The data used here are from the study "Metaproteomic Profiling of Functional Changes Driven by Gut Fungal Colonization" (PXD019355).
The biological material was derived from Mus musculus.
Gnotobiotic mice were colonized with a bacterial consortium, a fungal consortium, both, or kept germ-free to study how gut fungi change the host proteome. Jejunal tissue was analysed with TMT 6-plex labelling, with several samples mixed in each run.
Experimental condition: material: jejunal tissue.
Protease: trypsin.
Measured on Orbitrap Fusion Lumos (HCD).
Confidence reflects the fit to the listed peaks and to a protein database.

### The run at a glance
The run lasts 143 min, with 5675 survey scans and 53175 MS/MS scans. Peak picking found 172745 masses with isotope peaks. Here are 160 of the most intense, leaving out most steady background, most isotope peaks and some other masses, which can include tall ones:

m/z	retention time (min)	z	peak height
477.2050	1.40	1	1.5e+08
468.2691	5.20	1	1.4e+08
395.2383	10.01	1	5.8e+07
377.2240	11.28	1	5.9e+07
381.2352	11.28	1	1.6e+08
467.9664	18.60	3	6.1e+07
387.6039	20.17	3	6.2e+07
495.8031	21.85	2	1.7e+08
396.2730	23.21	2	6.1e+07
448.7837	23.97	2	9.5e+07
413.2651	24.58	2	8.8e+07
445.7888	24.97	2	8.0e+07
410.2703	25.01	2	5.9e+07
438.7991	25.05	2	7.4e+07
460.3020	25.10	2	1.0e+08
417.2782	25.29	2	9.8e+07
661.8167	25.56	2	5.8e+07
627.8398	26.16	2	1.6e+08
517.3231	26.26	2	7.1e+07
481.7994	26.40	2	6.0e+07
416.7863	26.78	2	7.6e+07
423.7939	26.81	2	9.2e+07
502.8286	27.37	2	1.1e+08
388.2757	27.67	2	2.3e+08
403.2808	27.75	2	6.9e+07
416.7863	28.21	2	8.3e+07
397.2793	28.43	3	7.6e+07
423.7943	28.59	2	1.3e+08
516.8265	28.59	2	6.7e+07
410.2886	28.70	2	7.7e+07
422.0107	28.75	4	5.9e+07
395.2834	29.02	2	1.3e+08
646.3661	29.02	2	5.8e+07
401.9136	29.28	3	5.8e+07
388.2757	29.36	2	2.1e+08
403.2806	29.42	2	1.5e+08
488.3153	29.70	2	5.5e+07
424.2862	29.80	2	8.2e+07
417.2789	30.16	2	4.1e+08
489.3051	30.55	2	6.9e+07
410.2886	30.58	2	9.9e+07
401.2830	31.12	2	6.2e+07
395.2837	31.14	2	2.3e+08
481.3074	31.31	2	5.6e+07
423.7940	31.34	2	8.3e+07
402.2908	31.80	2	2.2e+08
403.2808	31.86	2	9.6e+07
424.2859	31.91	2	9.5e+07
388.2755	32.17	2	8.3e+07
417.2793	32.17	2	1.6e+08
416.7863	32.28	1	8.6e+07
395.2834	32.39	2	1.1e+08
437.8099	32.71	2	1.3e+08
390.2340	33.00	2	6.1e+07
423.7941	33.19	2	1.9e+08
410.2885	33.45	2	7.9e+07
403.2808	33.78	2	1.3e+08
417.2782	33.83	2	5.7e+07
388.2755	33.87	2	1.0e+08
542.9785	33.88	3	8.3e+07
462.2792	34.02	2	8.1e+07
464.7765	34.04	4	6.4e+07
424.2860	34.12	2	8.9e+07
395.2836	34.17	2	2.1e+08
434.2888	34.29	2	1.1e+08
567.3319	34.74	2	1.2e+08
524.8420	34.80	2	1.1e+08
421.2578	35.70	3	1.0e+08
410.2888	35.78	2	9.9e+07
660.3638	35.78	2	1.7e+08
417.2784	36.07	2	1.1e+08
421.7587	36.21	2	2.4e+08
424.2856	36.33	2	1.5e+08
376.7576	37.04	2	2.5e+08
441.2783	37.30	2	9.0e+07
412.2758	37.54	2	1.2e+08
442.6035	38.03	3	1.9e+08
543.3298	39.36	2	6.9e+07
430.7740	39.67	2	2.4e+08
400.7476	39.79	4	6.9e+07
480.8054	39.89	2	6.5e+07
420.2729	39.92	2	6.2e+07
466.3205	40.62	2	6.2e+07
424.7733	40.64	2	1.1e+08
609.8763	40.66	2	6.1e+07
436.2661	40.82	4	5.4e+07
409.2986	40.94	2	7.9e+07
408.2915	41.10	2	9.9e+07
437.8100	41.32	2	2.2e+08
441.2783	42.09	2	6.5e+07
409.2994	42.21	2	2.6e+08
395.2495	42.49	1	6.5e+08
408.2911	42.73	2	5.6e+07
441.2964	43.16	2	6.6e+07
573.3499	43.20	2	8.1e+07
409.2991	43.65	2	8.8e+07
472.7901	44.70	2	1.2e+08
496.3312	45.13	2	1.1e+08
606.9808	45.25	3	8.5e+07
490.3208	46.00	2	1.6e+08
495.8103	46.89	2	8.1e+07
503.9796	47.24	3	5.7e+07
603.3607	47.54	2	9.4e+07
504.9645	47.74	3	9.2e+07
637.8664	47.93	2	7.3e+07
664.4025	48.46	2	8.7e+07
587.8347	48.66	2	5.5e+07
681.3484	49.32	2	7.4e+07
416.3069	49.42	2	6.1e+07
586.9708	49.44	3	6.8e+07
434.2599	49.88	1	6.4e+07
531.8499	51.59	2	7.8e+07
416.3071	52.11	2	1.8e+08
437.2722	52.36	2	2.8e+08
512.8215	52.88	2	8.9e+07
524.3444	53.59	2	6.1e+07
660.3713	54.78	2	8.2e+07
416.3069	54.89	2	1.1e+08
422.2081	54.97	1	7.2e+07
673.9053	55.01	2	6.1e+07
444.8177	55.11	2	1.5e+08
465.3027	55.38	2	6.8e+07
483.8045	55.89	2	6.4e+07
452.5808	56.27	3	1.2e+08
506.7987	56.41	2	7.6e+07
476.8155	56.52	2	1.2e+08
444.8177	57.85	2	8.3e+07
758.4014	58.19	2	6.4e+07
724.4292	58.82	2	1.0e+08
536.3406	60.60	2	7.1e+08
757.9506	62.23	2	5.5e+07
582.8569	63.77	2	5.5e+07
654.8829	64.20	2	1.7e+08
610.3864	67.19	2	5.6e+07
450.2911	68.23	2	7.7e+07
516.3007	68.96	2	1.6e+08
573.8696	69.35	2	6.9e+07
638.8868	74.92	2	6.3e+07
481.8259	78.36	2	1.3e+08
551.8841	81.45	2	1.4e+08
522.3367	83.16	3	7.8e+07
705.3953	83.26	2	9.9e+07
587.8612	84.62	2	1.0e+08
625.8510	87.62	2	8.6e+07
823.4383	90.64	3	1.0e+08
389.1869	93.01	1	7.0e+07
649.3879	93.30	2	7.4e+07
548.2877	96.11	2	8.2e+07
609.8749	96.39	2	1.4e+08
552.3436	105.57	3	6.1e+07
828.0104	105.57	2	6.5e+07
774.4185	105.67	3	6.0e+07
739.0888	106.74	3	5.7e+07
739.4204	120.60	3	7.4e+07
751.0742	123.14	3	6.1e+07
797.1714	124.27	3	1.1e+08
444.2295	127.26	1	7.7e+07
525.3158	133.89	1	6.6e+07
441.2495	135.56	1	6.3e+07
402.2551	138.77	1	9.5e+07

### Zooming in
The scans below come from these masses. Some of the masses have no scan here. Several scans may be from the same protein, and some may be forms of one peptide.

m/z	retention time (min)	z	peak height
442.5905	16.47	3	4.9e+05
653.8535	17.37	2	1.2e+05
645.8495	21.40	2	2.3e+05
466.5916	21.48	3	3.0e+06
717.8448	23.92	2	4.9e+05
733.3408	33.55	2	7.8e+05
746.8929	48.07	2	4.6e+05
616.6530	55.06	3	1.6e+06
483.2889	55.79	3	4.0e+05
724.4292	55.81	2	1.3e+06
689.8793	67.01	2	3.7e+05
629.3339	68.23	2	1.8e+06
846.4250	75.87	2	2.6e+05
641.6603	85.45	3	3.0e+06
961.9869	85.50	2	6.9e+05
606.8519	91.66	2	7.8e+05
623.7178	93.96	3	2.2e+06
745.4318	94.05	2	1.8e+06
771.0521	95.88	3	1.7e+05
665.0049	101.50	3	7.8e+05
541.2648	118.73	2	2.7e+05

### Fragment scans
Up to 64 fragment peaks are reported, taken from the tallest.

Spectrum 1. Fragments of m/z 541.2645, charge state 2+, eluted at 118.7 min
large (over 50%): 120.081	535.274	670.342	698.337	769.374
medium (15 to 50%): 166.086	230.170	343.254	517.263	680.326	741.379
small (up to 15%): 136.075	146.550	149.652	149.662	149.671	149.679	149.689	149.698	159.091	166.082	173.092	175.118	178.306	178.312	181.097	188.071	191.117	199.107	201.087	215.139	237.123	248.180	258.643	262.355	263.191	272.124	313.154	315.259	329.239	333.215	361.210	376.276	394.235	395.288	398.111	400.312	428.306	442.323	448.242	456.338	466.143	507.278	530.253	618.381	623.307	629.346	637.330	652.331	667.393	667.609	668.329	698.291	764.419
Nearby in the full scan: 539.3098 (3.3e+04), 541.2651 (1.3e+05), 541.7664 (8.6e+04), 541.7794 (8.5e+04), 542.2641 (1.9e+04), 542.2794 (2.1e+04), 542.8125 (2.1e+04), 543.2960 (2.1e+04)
Ion assignments:
  166.086 y(1)
  313.154 y(2)
  361.210 b(1)
  448.242 b(2)
  535.274 b(3)
  698.337 b(4)
  769.374 b(5)
  517.263 b(3)-H2O
  680.326 b(4)-H2O
  333.215 a(1)
  507.278 a(3)
  670.342 a(4)
  741.379 a(5)
  120.081 immonium F
  136.075 immonium Y
  230.170 tag ion
Suggested sequence: (+229.16)-MSSYAFF
Certainty: confident, 98%
Lower-ranked matches: none close
Protein: High mobility group protein B1 (Hmgb1, P63158) (or a close relative)

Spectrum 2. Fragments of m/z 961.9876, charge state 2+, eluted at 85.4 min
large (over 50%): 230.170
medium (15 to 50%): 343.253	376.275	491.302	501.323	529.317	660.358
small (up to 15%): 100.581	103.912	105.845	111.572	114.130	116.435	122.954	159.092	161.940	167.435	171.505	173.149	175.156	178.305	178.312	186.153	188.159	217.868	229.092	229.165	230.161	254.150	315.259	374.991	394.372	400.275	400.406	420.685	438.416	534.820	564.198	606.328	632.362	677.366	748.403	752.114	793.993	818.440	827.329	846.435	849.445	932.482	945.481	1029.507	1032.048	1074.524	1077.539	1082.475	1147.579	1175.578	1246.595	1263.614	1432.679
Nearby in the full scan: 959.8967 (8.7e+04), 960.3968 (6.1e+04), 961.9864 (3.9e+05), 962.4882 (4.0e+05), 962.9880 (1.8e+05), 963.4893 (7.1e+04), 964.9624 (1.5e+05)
Ion assignments:
  376.275 y(1)
  491.302 y(2)
  606.328 y(3)
  677.366 y(4)
  748.403 y(5)
  849.445 y(6)
  1077.539 y(8)
  1263.614 y(9)
  343.253 b(1)
  400.275 b(2)
  529.317 b(3)
  660.358 b(4)
  846.435 b(5)
  1074.524 b(7)
  1175.578 b(8)
  1432.679 b(11)
  945.481 y(7)-H2O
  315.259 a(1)
  501.323 a(3)
  632.362 a(4)
  818.440 a(5)
  1147.579 a(8)
  229.092 int(NN)
  159.092 immonium W
  230.170 tag ion
Suggested sequence: (+229.16)-LGEMWNNTAADDK(+229.16)
Certainty: confident, 99%
Lower-ranked matches: none close
Protein: High mobility group protein B1 (Hmgb1, P63158)

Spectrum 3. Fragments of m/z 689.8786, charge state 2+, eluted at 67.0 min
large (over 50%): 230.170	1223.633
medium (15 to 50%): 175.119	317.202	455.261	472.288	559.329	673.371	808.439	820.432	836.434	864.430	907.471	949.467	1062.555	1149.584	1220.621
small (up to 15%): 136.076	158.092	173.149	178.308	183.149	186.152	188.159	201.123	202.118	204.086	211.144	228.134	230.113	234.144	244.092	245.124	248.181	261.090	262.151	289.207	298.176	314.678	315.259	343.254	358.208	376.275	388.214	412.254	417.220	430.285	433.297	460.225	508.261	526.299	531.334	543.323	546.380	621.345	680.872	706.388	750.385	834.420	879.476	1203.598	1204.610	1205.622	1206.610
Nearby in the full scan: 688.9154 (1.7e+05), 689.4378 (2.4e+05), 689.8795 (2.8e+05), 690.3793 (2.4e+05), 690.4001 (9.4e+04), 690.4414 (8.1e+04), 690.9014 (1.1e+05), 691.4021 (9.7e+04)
Ion assignments:
  175.119 y(1)
  262.151 y(2)
  472.288 y(4)
  543.323 y(5)
  706.388 y(6)
  820.432 y(7)
  949.467 y(8)
  1062.555 y(9)
  317.202 b(1)
  430.285 b(2)
  559.329 b(3)
  673.371 b(4)
  836.434 b(5)
  907.471 b(6)
  158.092 y(1)-NH3
  245.124 y(2)-NH3
  358.208 y(3)-NH3
  455.261 y(4)-NH3
  526.299 y(5)-NH3
  289.207 a(1)
  531.334 a(3)
  808.439 a(5)
  879.476 a(6)
  680.872 prec-H2O²⁺
  183.149 int(PL-CO)
  201.123 int(LS)
  211.144 int(PL)
  244.092 int(EN)
  298.176 int(PLS)
  136.076 immonium Y
  230.170 tag ion
Suggested sequence: (+229.16)-SLENYAPLSR
Certainty: confident, 99%
Lower-ranked matches: none close
Protein: Cytochrome b-c1 complex subunit 2, mitochondrial (Uqcrc2, Q9DB77)

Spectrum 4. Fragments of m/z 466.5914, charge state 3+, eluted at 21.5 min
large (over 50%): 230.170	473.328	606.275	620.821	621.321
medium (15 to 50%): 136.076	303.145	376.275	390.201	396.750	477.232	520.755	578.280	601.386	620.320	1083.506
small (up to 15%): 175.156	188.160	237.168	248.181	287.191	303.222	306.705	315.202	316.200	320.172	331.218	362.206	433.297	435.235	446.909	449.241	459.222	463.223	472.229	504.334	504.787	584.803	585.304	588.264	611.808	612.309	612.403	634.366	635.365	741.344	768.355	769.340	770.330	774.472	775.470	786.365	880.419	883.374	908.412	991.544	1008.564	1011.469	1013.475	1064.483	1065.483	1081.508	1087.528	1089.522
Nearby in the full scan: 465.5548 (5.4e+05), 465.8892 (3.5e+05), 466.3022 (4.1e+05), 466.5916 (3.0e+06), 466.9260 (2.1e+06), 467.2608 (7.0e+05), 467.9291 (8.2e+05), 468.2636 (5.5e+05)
Ion assignments:
  376.275 y(1)
  473.328 y(2)
  237.168 y(2)²⁺
  396.750 y(4)²⁺
  1008.564 y(6)
  504.787 y(6)²⁺
  390.201 b(1)
  477.232 b(2)
  606.275 b(3)
  769.340 b(4)
  463.223 b(5)²⁺
  612.403 y(3)-NH3
  306.705 y(3)-NH3²⁺
  775.470 y(4)-NH3
  991.544 y(6)-NH3
  459.222 b(2)-H2O
  588.264 b(3)-H2O
  908.412 b(5)-NH3
  362.206 a(1)
  449.241 a(2)
  578.280 a(3)
  741.344 a(4)
  320.172 int(YR)
  136.076 immonium Y
  230.170 tag ion
Suggested sequence: (+229.16)-C(+57.02)SEYRPK(+229.16)
Certainty: confident, 99%
Lower-ranked matches: none close
Protein: High mobility group protein B1 (Hmgb1, P63158)

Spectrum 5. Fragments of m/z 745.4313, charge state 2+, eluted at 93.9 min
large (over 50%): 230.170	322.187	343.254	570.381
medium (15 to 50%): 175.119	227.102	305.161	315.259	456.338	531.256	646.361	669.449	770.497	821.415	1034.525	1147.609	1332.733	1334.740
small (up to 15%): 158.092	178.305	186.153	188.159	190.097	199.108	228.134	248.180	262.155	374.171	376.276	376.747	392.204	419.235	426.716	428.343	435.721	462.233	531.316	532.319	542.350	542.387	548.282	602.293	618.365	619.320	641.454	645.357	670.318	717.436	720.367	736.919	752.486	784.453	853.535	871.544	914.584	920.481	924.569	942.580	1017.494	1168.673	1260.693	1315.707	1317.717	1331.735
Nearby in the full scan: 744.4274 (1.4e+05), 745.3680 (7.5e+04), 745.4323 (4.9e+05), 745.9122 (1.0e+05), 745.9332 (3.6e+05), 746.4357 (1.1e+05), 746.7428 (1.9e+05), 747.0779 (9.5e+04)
Ion assignments:
  175.119 y(1)
  322.187 y(2)
  548.282 y(4)
  619.320 y(5)
  720.367 y(6)
  821.415 y(7)
  920.481 y(8)
  1034.525 y(9)
  1147.609 y(10)
  343.254 b(1)
  456.338 b(2)
  570.381 b(3)
  669.449 b(4)
  770.497 b(5)
  871.544 b(6)
  942.580 b(7)
  1168.673 b(9)
  158.092 y(1)-NH3
  305.161 y(2)-NH3
  531.256 y(4)-NH3
  602.293 y(5)-NH3
  1017.494 y(9)-NH3
  752.486 b(5)-H2O
  853.535 b(6)-H2O
  924.569 b(7)-H2O
  315.259 a(1)
  428.343 a(2)
  542.387 a(3)
  641.454 a(4)
  914.584 a(7)
  736.919 prec-NH3²⁺
  199.108 int(PE-CO)
  227.102 int(PE)
  228.134 int(LN)
  374.171 int(PEF)
  230.170 tag ion
Suggested sequence: (+229.16)-LLNVTTAPEFR
Certainty: confident, 99%
Lower-ranked matches: none close
Protein: Cytochrome b-c1 complex subunit 2, mitochondrial (Uqcrc2, Q9DB77)

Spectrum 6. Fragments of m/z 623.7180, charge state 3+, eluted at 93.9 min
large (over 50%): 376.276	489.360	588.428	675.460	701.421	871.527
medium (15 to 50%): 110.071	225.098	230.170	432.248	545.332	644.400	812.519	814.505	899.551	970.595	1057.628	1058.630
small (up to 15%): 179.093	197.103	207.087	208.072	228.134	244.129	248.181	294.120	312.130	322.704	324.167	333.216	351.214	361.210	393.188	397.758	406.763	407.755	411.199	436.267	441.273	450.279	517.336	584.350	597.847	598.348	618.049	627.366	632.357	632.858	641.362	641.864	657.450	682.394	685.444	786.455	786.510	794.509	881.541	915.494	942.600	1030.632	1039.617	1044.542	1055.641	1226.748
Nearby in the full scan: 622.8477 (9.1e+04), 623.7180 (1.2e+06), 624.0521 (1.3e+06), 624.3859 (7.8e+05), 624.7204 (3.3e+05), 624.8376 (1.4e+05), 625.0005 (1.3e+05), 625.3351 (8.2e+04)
Ion assignments:
  376.276 y(1)
  489.360 y(2)
  588.428 y(3)
  675.460 y(4)
  812.519 y(5)
  406.763 y(5)²⁺
  899.551 y(6)
  450.279 y(6)²⁺
  1055.641 y(8)
  361.210 b(1)
  432.248 b(2)
  545.332 b(3)
  644.400 b(4)
  701.421 b(5)
  814.505 b(6)
  871.527 b(7)
  970.595 b(8)
  1057.628 b(9)
  597.847 b(10)²⁺
  641.362 b(11)²⁺
  657.450 y(4)-H2O
  794.509 y(5)-H2O
  397.758 y(5)-H2O²⁺
  881.541 y(6)-H2O
  441.273 y(6)-H2O²⁺
  1039.617 b(9)-H2O
  632.357 b(11)-H2O²⁺
  333.216 a(1)
  517.336 a(3)
  786.510 a(6)
  942.600 a(8)
  197.103 int(SH-CO)
  207.087 int(SH-H2O)
  225.098 int(SH)
  228.134 int(GLG)
  244.129 int(GVS)
  294.120 int(SHS-H2O)
  312.130 int(SHS)
  324.167 int(VSH)
  411.199 int(VSHS)
  110.071 immonium H
  230.170 tag ion
  598.348 b(10)²⁺ iso1
  641.864 b(11)²⁺ iso1
  1058.630 b(9) iso1
Suggested sequence: (+229.16)-MALVGLGVSHSVLK(+229.16)
Certainty: confident, 99%
Lower-ranked matches: none close
Protein: Cytochrome b-c1 complex subunit 2, mitochondrial (Uqcrc2, Q9DB77)

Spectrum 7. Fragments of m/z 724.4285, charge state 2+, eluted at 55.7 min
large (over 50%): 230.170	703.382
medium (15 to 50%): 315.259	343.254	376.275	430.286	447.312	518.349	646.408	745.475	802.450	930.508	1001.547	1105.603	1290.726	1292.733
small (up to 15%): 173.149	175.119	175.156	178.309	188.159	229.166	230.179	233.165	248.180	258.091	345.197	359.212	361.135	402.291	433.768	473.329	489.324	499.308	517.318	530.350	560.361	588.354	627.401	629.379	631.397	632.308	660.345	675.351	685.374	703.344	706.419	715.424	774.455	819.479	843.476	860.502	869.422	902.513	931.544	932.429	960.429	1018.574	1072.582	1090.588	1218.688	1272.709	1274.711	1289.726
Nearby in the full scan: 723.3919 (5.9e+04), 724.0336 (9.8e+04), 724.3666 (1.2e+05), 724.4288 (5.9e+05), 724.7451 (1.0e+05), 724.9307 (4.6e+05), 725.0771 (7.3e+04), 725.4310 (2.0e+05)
Ion assignments:
  376.275 y(1)
  447.312 y(2)
  518.349 y(3)
  646.408 y(4)
  745.475 y(5)
  860.502 y(6)
  931.544 y(7)
  1018.574 y(8)
  1105.603 y(9)
  343.254 b(1)
  430.286 b(2)
  517.318 b(3)
  588.354 b(4)
  703.382 b(5)
  802.450 b(6)
  930.508 b(7)
  1001.547 b(8)
  1072.582 b(9)
  629.379 y(4)-NH3
  843.476 y(6)-NH3
  499.308 b(3)-H2O
  685.374 b(5)-H2O
  315.259 a(1)
  402.291 a(2)
  489.324 a(3)
  560.361 a(4)
  774.455 a(6)
  902.513 a(7)
  715.424 prec-H2O²⁺
  361.135 int(SSAD)
  230.170 tag ion
Suggested sequence: (+229.16)-LSSADVQAAK(+229.16)
Certainty: confident, 99%
Lower-ranked matches: none close
Protein: Cytochrome b-c1 complex subunit 2, mitochondrial (Uqcrc2, Q9DB77)

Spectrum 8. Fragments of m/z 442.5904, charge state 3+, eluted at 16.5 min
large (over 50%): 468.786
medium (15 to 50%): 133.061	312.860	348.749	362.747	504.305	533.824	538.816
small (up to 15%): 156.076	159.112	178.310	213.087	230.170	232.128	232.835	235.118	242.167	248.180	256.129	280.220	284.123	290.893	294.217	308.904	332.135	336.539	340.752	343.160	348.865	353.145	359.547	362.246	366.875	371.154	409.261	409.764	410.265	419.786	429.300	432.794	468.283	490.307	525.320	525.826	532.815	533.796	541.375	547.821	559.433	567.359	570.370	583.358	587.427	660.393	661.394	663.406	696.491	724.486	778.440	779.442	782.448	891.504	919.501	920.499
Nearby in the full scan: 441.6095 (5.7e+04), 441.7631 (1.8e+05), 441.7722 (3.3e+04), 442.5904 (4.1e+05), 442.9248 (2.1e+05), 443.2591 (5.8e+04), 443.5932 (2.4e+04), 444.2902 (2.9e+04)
Ion assignments:
  133.061 y(1)
  232.128 y(2)
  587.427 b(1)
  294.217 b(1)²⁺
  724.486 b(2)
  362.747 b(2)²⁺
  468.786 b(4)²⁺
  504.305 b(5)²⁺
  547.821 b(6)²⁺
  538.816 b(6)-H2O²⁺
  559.433 a(1)
  696.491 a(2)
  213.087 int(PD)
  235.118 int(HP)
  284.123 int(PDA)
  371.154 int(PDAS)
  230.170 tag ion
Suggested sequence: (+229.16)-K(+229.16)HPDASVN
Certainty: confident, 98%
Lower-ranked matches: none close
Protein: High mobility group protein B1 (Hmgb1, P63158)

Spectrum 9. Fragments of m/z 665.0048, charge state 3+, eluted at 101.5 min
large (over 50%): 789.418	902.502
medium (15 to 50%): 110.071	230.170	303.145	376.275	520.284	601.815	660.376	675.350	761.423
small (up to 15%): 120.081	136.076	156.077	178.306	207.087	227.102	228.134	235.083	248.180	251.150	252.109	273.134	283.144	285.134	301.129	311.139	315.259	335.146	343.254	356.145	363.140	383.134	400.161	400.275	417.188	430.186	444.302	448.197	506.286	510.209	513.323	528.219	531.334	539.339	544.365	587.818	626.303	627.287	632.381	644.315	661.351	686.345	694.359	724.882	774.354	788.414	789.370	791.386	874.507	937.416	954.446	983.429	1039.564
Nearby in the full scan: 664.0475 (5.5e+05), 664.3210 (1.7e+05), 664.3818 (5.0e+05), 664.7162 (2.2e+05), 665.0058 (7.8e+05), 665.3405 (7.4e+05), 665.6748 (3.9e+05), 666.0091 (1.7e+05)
Ion assignments:
  303.145 y(2)
  417.188 y(3)
  644.315 y(5)
  791.386 y(6)
  954.446 y(7)
  343.254 b(1)
  444.302 b(2)
  531.334 b(3)
  660.376 b(4)
  789.418 b(5)
  902.502 b(6)
  1039.564 b(7)
  520.284 b(7)²⁺
  601.815 b(8)²⁺
  675.350 b(9)²⁺
  724.882 b(10)²⁺
  285.134 y(2)-H2O
  400.161 y(3)-NH3
  528.219 y(4)-NH3
  627.287 y(5)-NH3
  774.354 y(6)-NH3
  937.416 y(7)-NH3
  513.323 b(3)-H2O
  315.259 a(1)
  632.381 a(4)
  761.423 a(5)
  874.507 a(6)
  228.134 int(VQ)
  251.150 int(LH)
  252.109 int(NH)
  273.134 int(HY-CO)
  283.144 int(YF-CO)
  301.129 int(HY)
  311.139 int(YF)
  448.197 int(HYF)
  110.071 immonium H
  120.081 immonium F
  136.076 immonium Y
  230.170 tag ion
Suggested sequence: (+229.16)-ITSEELHYFVQNHF
Certainty: confident, 99%
Lower-ranked matches: none close
Protein: Cytochrome b-c1 complex subunit 2, mitochondrial (Uqcrc2, Q9DB77)

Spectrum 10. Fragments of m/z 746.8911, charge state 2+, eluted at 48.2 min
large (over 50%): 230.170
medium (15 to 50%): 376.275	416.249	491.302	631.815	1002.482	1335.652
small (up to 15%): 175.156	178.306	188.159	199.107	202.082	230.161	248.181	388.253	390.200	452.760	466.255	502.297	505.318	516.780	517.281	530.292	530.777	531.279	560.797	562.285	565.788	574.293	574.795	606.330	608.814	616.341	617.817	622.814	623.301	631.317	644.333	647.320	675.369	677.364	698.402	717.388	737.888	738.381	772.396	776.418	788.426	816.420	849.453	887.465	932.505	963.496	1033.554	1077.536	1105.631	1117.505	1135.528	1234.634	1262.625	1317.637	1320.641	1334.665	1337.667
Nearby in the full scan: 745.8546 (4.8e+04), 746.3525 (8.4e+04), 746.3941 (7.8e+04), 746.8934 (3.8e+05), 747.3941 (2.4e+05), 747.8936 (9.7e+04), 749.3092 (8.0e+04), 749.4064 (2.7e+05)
Compared with scan 2, this peptide measures about 430.19 Da lighter. The peaks in common include scan 2's y(1), y(2), y(3), y(4), y(6) and y(8). Moved by the same mass: that scan's b(5) to 416.249 (b(1) here), b(7) to 644.333 (b(3) here), b(11) to 1002.482 (b(7) here).
Ion assignments:
  376.275 y(1)
  491.302 y(2)
  606.330 y(3)
  677.364 y(4)
  849.453 y(6)
  963.496 y(7)
  1077.536 y(8)
  416.249 b(1)
  530.292 b(2)
  644.333 b(3)
  816.420 b(5)
  887.465 b(6)
  1002.482 b(7)
  1117.505 b(8)
  388.253 a(1)
  502.297 a(2)
  616.341 a(3)
  788.426 a(5)
  737.888 prec-H2O²⁺
  738.381 prec-NH3²⁺
  230.170 tag ion
Suggested sequence: (+229.16)-WNNTAADDK(+229.16)
Certainty: confident, 99%
Lower-ranked matches: none close
Protein: High mobility group protein B1 (Hmgb1, P63158)

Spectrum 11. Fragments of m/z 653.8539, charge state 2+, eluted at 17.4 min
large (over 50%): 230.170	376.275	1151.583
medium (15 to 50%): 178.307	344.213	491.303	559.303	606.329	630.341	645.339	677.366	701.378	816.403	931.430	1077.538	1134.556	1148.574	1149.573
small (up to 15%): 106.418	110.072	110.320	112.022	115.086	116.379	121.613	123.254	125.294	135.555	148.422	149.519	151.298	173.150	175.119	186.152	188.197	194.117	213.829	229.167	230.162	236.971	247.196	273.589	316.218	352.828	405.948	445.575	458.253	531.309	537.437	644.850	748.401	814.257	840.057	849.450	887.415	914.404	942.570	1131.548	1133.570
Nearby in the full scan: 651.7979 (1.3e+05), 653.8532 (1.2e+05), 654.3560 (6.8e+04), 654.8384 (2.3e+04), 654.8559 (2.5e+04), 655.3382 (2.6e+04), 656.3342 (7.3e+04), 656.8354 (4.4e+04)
Against scan 10, this peptide measures about 186.07 Da lighter. Recurring here: that scan's y(1), y(2), y(3), y(4) and y(6). Moved by the same mass: that scan's b(2) to 344.213 (b(1) here), b(3) to 458.253 (b(2) here), b(5) to 630.341 (b(4) here), b(6) to 701.378 (b(5) here), b(7) to 816.403 (b(6) here).
Ion assignments:
  376.275 y(1)
  491.303 y(2)
  606.329 y(3)
  677.366 y(4)
  748.401 y(5)
  849.450 y(6)
  344.213 b(1)
  458.253 b(2)
  559.303 b(3)
  630.341 b(4)
  701.378 b(5)
  816.403 b(6)
  931.430 b(7)
  914.404 b(7)-NH3
  316.218 a(1)
  531.309 a(3)
  644.850 prec-H2O²⁺
  645.339 prec-NH3²⁺
  230.170 tag ion
Suggested sequence: (+229.16)-NNTAADDK(+229.16)
Certainty: confident, 99%
Lower-ranked matches: none close
Protein: High mobility group protein B1 (Hmgb1, P63158)

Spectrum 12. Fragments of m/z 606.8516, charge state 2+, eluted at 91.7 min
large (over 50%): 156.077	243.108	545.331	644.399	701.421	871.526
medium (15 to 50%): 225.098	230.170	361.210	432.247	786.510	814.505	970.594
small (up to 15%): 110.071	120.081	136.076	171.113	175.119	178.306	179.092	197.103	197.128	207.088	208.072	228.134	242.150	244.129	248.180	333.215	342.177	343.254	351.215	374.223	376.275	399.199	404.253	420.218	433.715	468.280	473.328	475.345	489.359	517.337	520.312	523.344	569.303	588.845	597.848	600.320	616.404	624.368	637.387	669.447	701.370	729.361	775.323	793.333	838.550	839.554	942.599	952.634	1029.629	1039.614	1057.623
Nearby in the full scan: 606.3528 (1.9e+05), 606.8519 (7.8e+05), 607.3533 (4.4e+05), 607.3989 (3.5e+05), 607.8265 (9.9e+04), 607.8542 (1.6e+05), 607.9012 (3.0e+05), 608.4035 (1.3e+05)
Compared with scan 6, the neutral mass is about 656.44 Da lighter. Recurring here: scan 6's b(2), b(3), b(4), b(5), b(6), b(7), b(8) and b(9). Shifted by that mass: that scan's y(5) to 156.077 (y(1) here), y(6) to 243.108 (y(2) here), y(8) to 399.199 (y(4) here).
Ion assignments:
  156.077 y(1)
  243.108 y(2)
  342.177 y(3)
  399.199 y(4)
  569.303 y(6)
  361.210 b(1)
  432.247 b(2)
  545.331 b(3)
  644.399 b(4)
  701.421 b(5)
  814.505 b(6)
  871.526 b(7)
  970.594 b(8)
  1057.623 b(9)
  225.098 y(2)-H2O
  1039.614 b(9)-H2O
  333.215 a(1)
  404.253 a(2)
  517.337 a(3)
  616.404 a(4)
  786.510 a(6)
  942.599 a(8)
  1029.629 a(9)
  597.848 prec-H2O²⁺
  171.113 int(GL)
  228.134 int(GLG)
  244.129 int(GVS)
  110.071 immonium H
  230.170 tag ion
Suggested sequence: (+229.16)-MALVGLGVSH
Certainty: confident, 99%
Lower-ranked matches: none close
Protein: Cytochrome b-c1 complex subunit 2, mitochondrial (Uqcrc2, Q9DB77)

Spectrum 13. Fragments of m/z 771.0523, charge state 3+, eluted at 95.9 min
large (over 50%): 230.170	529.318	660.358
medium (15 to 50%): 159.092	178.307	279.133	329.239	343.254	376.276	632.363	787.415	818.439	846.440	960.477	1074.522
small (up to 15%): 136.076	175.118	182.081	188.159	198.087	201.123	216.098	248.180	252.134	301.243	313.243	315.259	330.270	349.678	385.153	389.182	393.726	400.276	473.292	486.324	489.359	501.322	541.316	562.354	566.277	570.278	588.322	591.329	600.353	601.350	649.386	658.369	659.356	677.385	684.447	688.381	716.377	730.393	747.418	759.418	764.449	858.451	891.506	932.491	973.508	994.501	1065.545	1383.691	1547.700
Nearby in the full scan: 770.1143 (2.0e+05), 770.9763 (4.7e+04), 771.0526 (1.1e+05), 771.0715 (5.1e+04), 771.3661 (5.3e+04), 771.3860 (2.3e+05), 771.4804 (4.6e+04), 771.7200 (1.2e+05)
Compared with scan 2, the neutral mass is about 388.17 Da heavier. The peaks in common include that scan's b(1), b(2), b(3), b(4), b(5) and b(7). Shifted by that mass: that scan's y(1) to 764.449 (y(4) here), y(3) to 994.501 (y(6) here), y(4) to 1065.545 (y(7) here).
Ion assignments:
  182.081 y(1)
  279.133 y(2)
  764.449 y(4)
  994.501 y(6)
  1065.545 y(7)
  343.254 b(1)
  400.276 b(2)
  529.318 b(3)
  660.358 b(4)
  846.440 b(5)
  960.477 b(6)
  1074.522 b(7)
  1547.700 b(12)
  389.182 y(3)-H2O
  747.418 y(4)-NH3
  315.259 a(1)
  501.322 a(3)
  632.363 a(4)
  818.439 a(5)
  932.491 a(6)
  198.087 int(NT-H2O)
  216.098 int(NT)
  473.292 int(DK(+229.16))
  486.324 int(K(+229.16)Q)
  588.322 int(DDK(+229.16))
  601.350 int(DK(+229.16)Q)
  659.356 int(ADDK(+229.16))
  716.377 int(DDK(+229.16)Q)
  136.076 immonium Y
  159.092 immonium W
  230.170 tag ion
Suggested sequence: (+229.16)-LGEMWNNTAADDK(+229.16)QPY
Certainty: confident, 99%
Lower-ranked matches: none close
Protein: High mobility group protein B1 (Hmgb1, P63158)

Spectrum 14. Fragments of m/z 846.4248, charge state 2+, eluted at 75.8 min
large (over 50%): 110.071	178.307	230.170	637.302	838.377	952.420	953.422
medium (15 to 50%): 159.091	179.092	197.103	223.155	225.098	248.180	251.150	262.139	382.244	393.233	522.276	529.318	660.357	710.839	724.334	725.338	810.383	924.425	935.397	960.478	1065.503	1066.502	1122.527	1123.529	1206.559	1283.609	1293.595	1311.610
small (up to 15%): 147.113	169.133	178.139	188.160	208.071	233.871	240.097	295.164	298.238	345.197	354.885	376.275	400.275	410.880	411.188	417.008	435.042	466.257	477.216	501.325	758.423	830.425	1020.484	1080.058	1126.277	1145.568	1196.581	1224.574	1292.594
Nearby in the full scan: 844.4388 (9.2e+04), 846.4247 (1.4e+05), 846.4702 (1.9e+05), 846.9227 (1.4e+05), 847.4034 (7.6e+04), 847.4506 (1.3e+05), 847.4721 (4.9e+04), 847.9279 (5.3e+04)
Ion assignments:
  382.244 y(3)
  393.233 b(1)
  522.276 b(2)
  637.302 b(3)
  724.334 b(4)
  838.377 b(5)
  952.420 b(6)
  1065.503 b(7)
  1122.527 b(8)
  935.397 b(6)-NH3
  1292.594 b(10)-H2O
  810.383 a(5)
  924.425 a(6)
  110.071 immonium H
  230.170 tag ion
Suggested sequence: (+229.16)-YEDSNNLGTSHLL
Certainty: confident, 99%
Lower-ranked matches: none close
Protein: Cytochrome b-c1 complex subunit 2, mitochondrial (Uqcrc2, Q9DB77)

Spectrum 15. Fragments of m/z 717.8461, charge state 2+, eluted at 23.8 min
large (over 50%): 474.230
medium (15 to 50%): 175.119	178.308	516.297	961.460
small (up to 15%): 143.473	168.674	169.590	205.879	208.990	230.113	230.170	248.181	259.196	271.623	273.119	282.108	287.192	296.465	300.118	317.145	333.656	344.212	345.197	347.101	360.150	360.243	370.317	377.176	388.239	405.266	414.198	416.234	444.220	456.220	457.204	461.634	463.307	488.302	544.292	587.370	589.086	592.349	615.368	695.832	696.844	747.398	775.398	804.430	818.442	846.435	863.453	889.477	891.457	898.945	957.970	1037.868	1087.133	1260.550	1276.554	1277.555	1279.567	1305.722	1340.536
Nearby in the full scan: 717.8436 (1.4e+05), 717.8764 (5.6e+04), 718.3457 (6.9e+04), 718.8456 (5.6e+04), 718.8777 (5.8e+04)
Ion assignments:
  175.119 y(1)
  377.176 y(3)
  474.230 y(4)
  287.192 b(1)
  388.239 b(2)
  516.297 b(3)
  615.368 b(4)
  775.398 b(5)
  846.435 b(6)
  961.460 b(7)
  273.119 y(2)-NH3
  360.150 y(3)-NH3
  456.220 y(4)-H2O
  457.204 y(4)-NH3
  259.196 a(1)
  360.243 a(2)
  488.302 a(3)
  587.370 a(4)
  747.398 a(5)
  818.442 a(6)
  230.113 int(TQ)
  282.108 int(DPS-H2O)
  300.118 int(DPS)
  347.101 int(C(+57.02)AD)
  230.170 tag ion
Suggested sequence: (+229.16)-GTQVC(+57.02)ADPSDR
Certainty: confident, 99%
Lower-ranked matches: none close
Protein: C-C motif chemokine 6 (Ccl6, P27784)

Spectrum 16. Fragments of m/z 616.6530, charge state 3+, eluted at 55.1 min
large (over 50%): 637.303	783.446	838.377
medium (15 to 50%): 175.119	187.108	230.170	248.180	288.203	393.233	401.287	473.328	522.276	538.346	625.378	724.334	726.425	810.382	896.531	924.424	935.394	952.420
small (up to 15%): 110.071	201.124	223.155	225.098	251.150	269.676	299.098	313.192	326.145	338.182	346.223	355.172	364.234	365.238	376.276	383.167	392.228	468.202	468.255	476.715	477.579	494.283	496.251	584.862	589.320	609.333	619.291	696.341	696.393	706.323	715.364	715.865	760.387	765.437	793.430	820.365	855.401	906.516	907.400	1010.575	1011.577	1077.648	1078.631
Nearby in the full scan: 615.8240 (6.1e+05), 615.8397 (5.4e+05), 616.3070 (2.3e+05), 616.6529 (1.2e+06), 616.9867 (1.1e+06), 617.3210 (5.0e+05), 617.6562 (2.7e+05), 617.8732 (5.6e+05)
Against scan 14, the neutral mass is about 156.10 Da heavier. Recurring here: that scan's b(1), b(2), b(3), b(4), b(5) and b(6). Shifted by that mass: that scan's y(3) to 538.346 (y(4) here).
Ion assignments:
  175.119 y(1)
  288.203 y(2)
  401.287 y(3)
  538.346 y(4)
  269.676 y(4)²⁺
  625.378 y(5)
  313.192 y(5)²⁺
  726.425 y(6)
  783.446 y(7)
  392.228 y(7)²⁺
  896.531 y(8)
  1010.575 y(9)
  393.233 b(1)
  522.276 b(2)
  637.303 b(3)
  724.334 b(4)
  838.377 b(5)
  952.420 b(6)
  765.437 y(7)-H2O
  619.291 b(3)-H2O
  706.323 b(4)-H2O
  820.365 b(5)-H2O
  935.394 b(6)-NH3
  365.238 a(1)
  494.283 a(2)
  696.341 a(4)
  810.382 a(5)
  924.424 a(6)
  223.155 int(HL-CO)
  225.098 int(SH)
  251.150 int(HL)
  326.145 int(TSH)
  338.182 int(SHL)
  364.234 int(HLL)
  383.167 int(GTSH)
  110.071 immonium H
  230.170 tag ion
  1011.577 y(9) iso1
Suggested sequence: (+229.16)-YEDSNNLGTSHLLR
Certainty: confident, 99%
Lower-ranked matches: none close
Protein: Cytochrome b-c1 complex subunit 2, mitochondrial (Uqcrc2, Q9DB77)

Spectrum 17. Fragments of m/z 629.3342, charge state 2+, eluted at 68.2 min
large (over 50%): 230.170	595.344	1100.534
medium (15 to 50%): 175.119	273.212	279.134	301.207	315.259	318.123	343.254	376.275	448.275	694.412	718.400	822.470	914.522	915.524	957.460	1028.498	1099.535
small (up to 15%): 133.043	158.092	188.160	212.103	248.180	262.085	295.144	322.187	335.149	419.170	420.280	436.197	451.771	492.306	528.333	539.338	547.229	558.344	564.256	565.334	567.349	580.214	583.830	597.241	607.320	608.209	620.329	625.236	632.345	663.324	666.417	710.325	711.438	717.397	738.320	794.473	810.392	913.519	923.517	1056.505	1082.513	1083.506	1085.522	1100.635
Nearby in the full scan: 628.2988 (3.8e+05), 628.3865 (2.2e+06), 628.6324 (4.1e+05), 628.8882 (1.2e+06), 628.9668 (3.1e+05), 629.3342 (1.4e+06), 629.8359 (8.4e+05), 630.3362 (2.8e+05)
Ion assignments:
  175.119 y(1)
  335.149 y(2)
  436.197 y(3)
  564.256 y(4)
  663.324 y(5)
  810.392 y(6)
  957.460 y(7)
  301.207 b(1)
  448.275 b(2)
  595.344 b(3)
  694.412 b(4)
  822.470 b(5)
  923.517 b(6)
  158.092 y(1)-NH3
  318.123 y(2)-NH3
  419.170 y(3)-NH3
  547.229 y(4)-NH3
  273.212 a(1)
  420.280 a(2)
  567.349 a(3)
  666.417 a(4)
  794.473 a(5)
  620.329 prec-H2O²⁺
  133.043 immonium C(cam)
  230.170 tag ion
Suggested sequence: (+229.16)-AFFVQTC(+57.02)R
Certainty: confident, 99%
Lower-ranked matches: none close
Protein: High mobility group protein B1 (Hmgb1, P63158) (or a close relative)

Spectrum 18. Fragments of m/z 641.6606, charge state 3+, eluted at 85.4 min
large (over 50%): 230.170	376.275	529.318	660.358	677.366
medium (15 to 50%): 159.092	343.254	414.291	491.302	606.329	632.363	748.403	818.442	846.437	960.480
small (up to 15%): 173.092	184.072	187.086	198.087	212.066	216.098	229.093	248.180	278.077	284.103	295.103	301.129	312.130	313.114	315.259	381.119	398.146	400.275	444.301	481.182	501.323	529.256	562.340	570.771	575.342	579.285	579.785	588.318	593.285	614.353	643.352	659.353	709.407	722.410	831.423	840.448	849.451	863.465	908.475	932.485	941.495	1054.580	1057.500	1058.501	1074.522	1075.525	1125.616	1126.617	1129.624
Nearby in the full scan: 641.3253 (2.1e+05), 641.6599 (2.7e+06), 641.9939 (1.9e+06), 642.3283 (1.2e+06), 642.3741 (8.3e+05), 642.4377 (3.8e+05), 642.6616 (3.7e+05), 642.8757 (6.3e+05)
Same neutral mass as scan 2, in a different charge state and at about the same time. Recurring here: scan 2's b(5), b(7), y(1), y(2), y(3), y(4), y(5) and y(6).
Ion assignments:
  376.275 y(1)
  491.302 y(2)
  606.329 y(3)
  677.366 y(4)
  748.403 y(5)
  849.451 y(6)
  343.254 b(1)
  400.275 b(2)
  529.318 b(3)
  660.358 b(4)
  846.437 b(5)
  960.480 b(6)
  1074.522 b(7)
  588.318 y(3)-H2O
  659.353 y(4)-H2O
  1057.500 b(7)-NH3
  315.259 a(1)
  501.323 a(3)
  632.363 a(4)
  818.442 a(5)
  932.485 a(6)
  173.092 int(TA)
  198.087 int(NT-H2O)
  216.098 int(NT)
  229.093 int(NN)
  301.129 int(WN)
  159.092 immonium W
  230.170 tag ion
  1058.501 b(7)-NH3 iso1
  1075.525 b(7) iso1
Suggested sequence: (+229.16)-LGEMWNNTAADDK(+229.16)
Certainty: confident, 99%
Lower-ranked matches: none close
Protein: High mobility group protein B1 (Hmgb1, P63158)

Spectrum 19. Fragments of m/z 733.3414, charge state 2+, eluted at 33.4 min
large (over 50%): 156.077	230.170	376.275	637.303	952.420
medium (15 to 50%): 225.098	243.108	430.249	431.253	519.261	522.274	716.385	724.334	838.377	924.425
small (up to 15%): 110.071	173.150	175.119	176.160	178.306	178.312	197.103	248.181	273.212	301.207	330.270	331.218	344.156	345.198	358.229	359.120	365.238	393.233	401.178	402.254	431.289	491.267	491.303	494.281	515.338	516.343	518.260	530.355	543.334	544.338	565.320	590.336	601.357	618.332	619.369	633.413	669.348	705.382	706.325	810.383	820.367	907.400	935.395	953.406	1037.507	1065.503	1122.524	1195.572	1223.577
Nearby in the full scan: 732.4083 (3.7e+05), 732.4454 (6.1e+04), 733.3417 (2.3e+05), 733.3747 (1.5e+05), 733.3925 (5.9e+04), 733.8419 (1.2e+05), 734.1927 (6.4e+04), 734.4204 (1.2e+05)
Relative to scan 14, the neutral mass is about 226.17 Da lighter. Recurring here: that scan's b(1), b(2), b(3), b(4), b(5), b(6), b(7) and b(8). Shifted by that mass: scan 14's y(3) to 156.077 (y(1) here).
Ion assignments:
  156.077 y(1)
  243.108 y(2)
  344.156 y(3)
  401.178 y(4)
  393.233 b(1)
  522.274 b(2)
  637.303 b(3)
  724.334 b(4)
  838.377 b(5)
  952.420 b(6)
  1065.503 b(7)
  1122.524 b(8)
  1223.577 b(9)
  225.098 y(2)-H2O
  706.325 b(4)-H2O
  820.367 b(5)-H2O
  935.395 b(6)-NH3
  365.238 a(1)
  494.281 a(2)
  810.383 a(5)
  924.425 a(6)
  1037.507 a(7)
  1195.572 a(9)
  110.071 immonium H
  230.170 tag ion
Suggested sequence: (+229.16)-YEDSNNLGTSH
Certainty: confident, 99%
Lower-ranked matches: none close
Protein: Cytochrome b-c1 complex subunit 2, mitochondrial (Uqcrc2, Q9DB77)

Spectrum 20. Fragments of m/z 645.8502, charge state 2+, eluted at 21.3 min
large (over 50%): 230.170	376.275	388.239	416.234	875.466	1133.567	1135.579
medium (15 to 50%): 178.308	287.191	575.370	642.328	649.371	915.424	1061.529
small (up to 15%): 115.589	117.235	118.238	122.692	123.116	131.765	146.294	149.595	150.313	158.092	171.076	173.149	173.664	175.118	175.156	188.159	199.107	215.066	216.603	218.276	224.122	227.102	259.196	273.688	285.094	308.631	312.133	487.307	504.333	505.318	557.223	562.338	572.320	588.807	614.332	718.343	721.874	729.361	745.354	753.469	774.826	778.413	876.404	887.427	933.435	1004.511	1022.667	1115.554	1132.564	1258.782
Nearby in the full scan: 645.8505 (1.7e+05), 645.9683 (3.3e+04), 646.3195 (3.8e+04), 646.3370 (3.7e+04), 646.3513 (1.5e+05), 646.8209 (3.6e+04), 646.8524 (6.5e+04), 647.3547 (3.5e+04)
Ion assignments:
  376.275 y(1)
  505.318 y(2)
  562.338 y(3)
  649.371 y(4)
  778.413 y(5)
  875.466 y(6)
  1004.511 y(7)
  287.191 b(1)
  416.234 b(2)
  642.328 b(4)
  729.361 b(5)
  915.424 b(7)
  487.307 y(2)-H2O
  259.196 a(1)
  388.239 a(2)
  614.332 a(4)
  887.427 a(7)
  199.107 int(EP-CO)
  227.102 int(EP)
  230.170 tag ion
Suggested sequence: (+229.16)-GEPESGEK(+229.16)
Certainty: confident, 99%
Lower-ranked matches: none close
Protein: Heterochromatin protein 1-binding protein 3 (Hp1bp3, Q3TEA8)

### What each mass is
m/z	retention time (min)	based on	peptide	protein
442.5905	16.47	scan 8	(+229.16)-K(+229.16)HPDASVN	Hmgb1
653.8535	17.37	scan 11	(+229.16)-NNTAADDK(+229.16)	Hmgb1
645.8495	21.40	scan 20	(+229.16)-GEPESGEK(+229.16)	Hp1bp3
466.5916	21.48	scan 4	(+229.16)-C(+57.02)SEYRPK(+229.16)	Hmgb1
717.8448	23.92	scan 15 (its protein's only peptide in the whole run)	(+229.16)-GTQVC(+57.02)ADPSDR	Ccl6 (rests on one peptide)
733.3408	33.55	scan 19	(+229.16)-YEDSNNLGTSH	Uqcrc2
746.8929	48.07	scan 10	(+229.16)-WNNTAADDK(+229.16)	Hmgb1
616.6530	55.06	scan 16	(+229.16)-YEDSNNLGTSHLLR	Uqcrc2
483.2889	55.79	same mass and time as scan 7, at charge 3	(+229.16)-LSSADVQAAK(+229.16)	Uqcrc2
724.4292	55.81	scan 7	(+229.16)-LSSADVQAAK(+229.16)	Uqcrc2
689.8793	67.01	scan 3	(+229.16)-SLENYAPLSR	Uqcrc2
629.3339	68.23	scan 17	(+229.16)-AFFVQTC(+57.02)R	Hmgb1 (or a close relative)
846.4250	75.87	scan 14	(+229.16)-YEDSNNLGTSHLL	Uqcrc2
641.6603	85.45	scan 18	(+229.16)-LGEMWNNTAADDK(+229.16)	Hmgb1
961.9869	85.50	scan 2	(+229.16)-LGEMWNNTAADDK(+229.16)	Hmgb1
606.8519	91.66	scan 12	(+229.16)-MALVGLGVSH	Uqcrc2
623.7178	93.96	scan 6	(+229.16)-MALVGLGVSHSVLK(+229.16)	Uqcrc2
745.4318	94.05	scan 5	(+229.16)-LLNVTTAPEFR	Uqcrc2
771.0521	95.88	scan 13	(+229.16)-LGEMWNNTAADDK(+229.16)QPY	Hmgb1
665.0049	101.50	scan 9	(+229.16)-ITSEELHYFVQNHF	Uqcrc2
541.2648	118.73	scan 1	(+229.16)-MSSYAFF	Hmgb1 (or a close relative)

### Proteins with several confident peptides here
- Scans 1, 2, 4, 8, 10, 11, 13, 17 and 18: 8 peptides of High mobility group protein B1 (Hmgb1, P63158). These scans cover residues 13-24, 30-37, 106-112 and 129-144 of its 215 residues. 2 of the peptides could also come from a close relative.
- Scans 3, 5, 6, 7, 9, 12, 14, 16 and 19: 9 peptides of Cytochrome b-c1 complex subunit 2, mitochondrial (Uqcrc2, Q9DB77). These scans cover residues 51-60, 71-84, 137-147, 200-213, 218-231 and 366-375 of its 453 residues.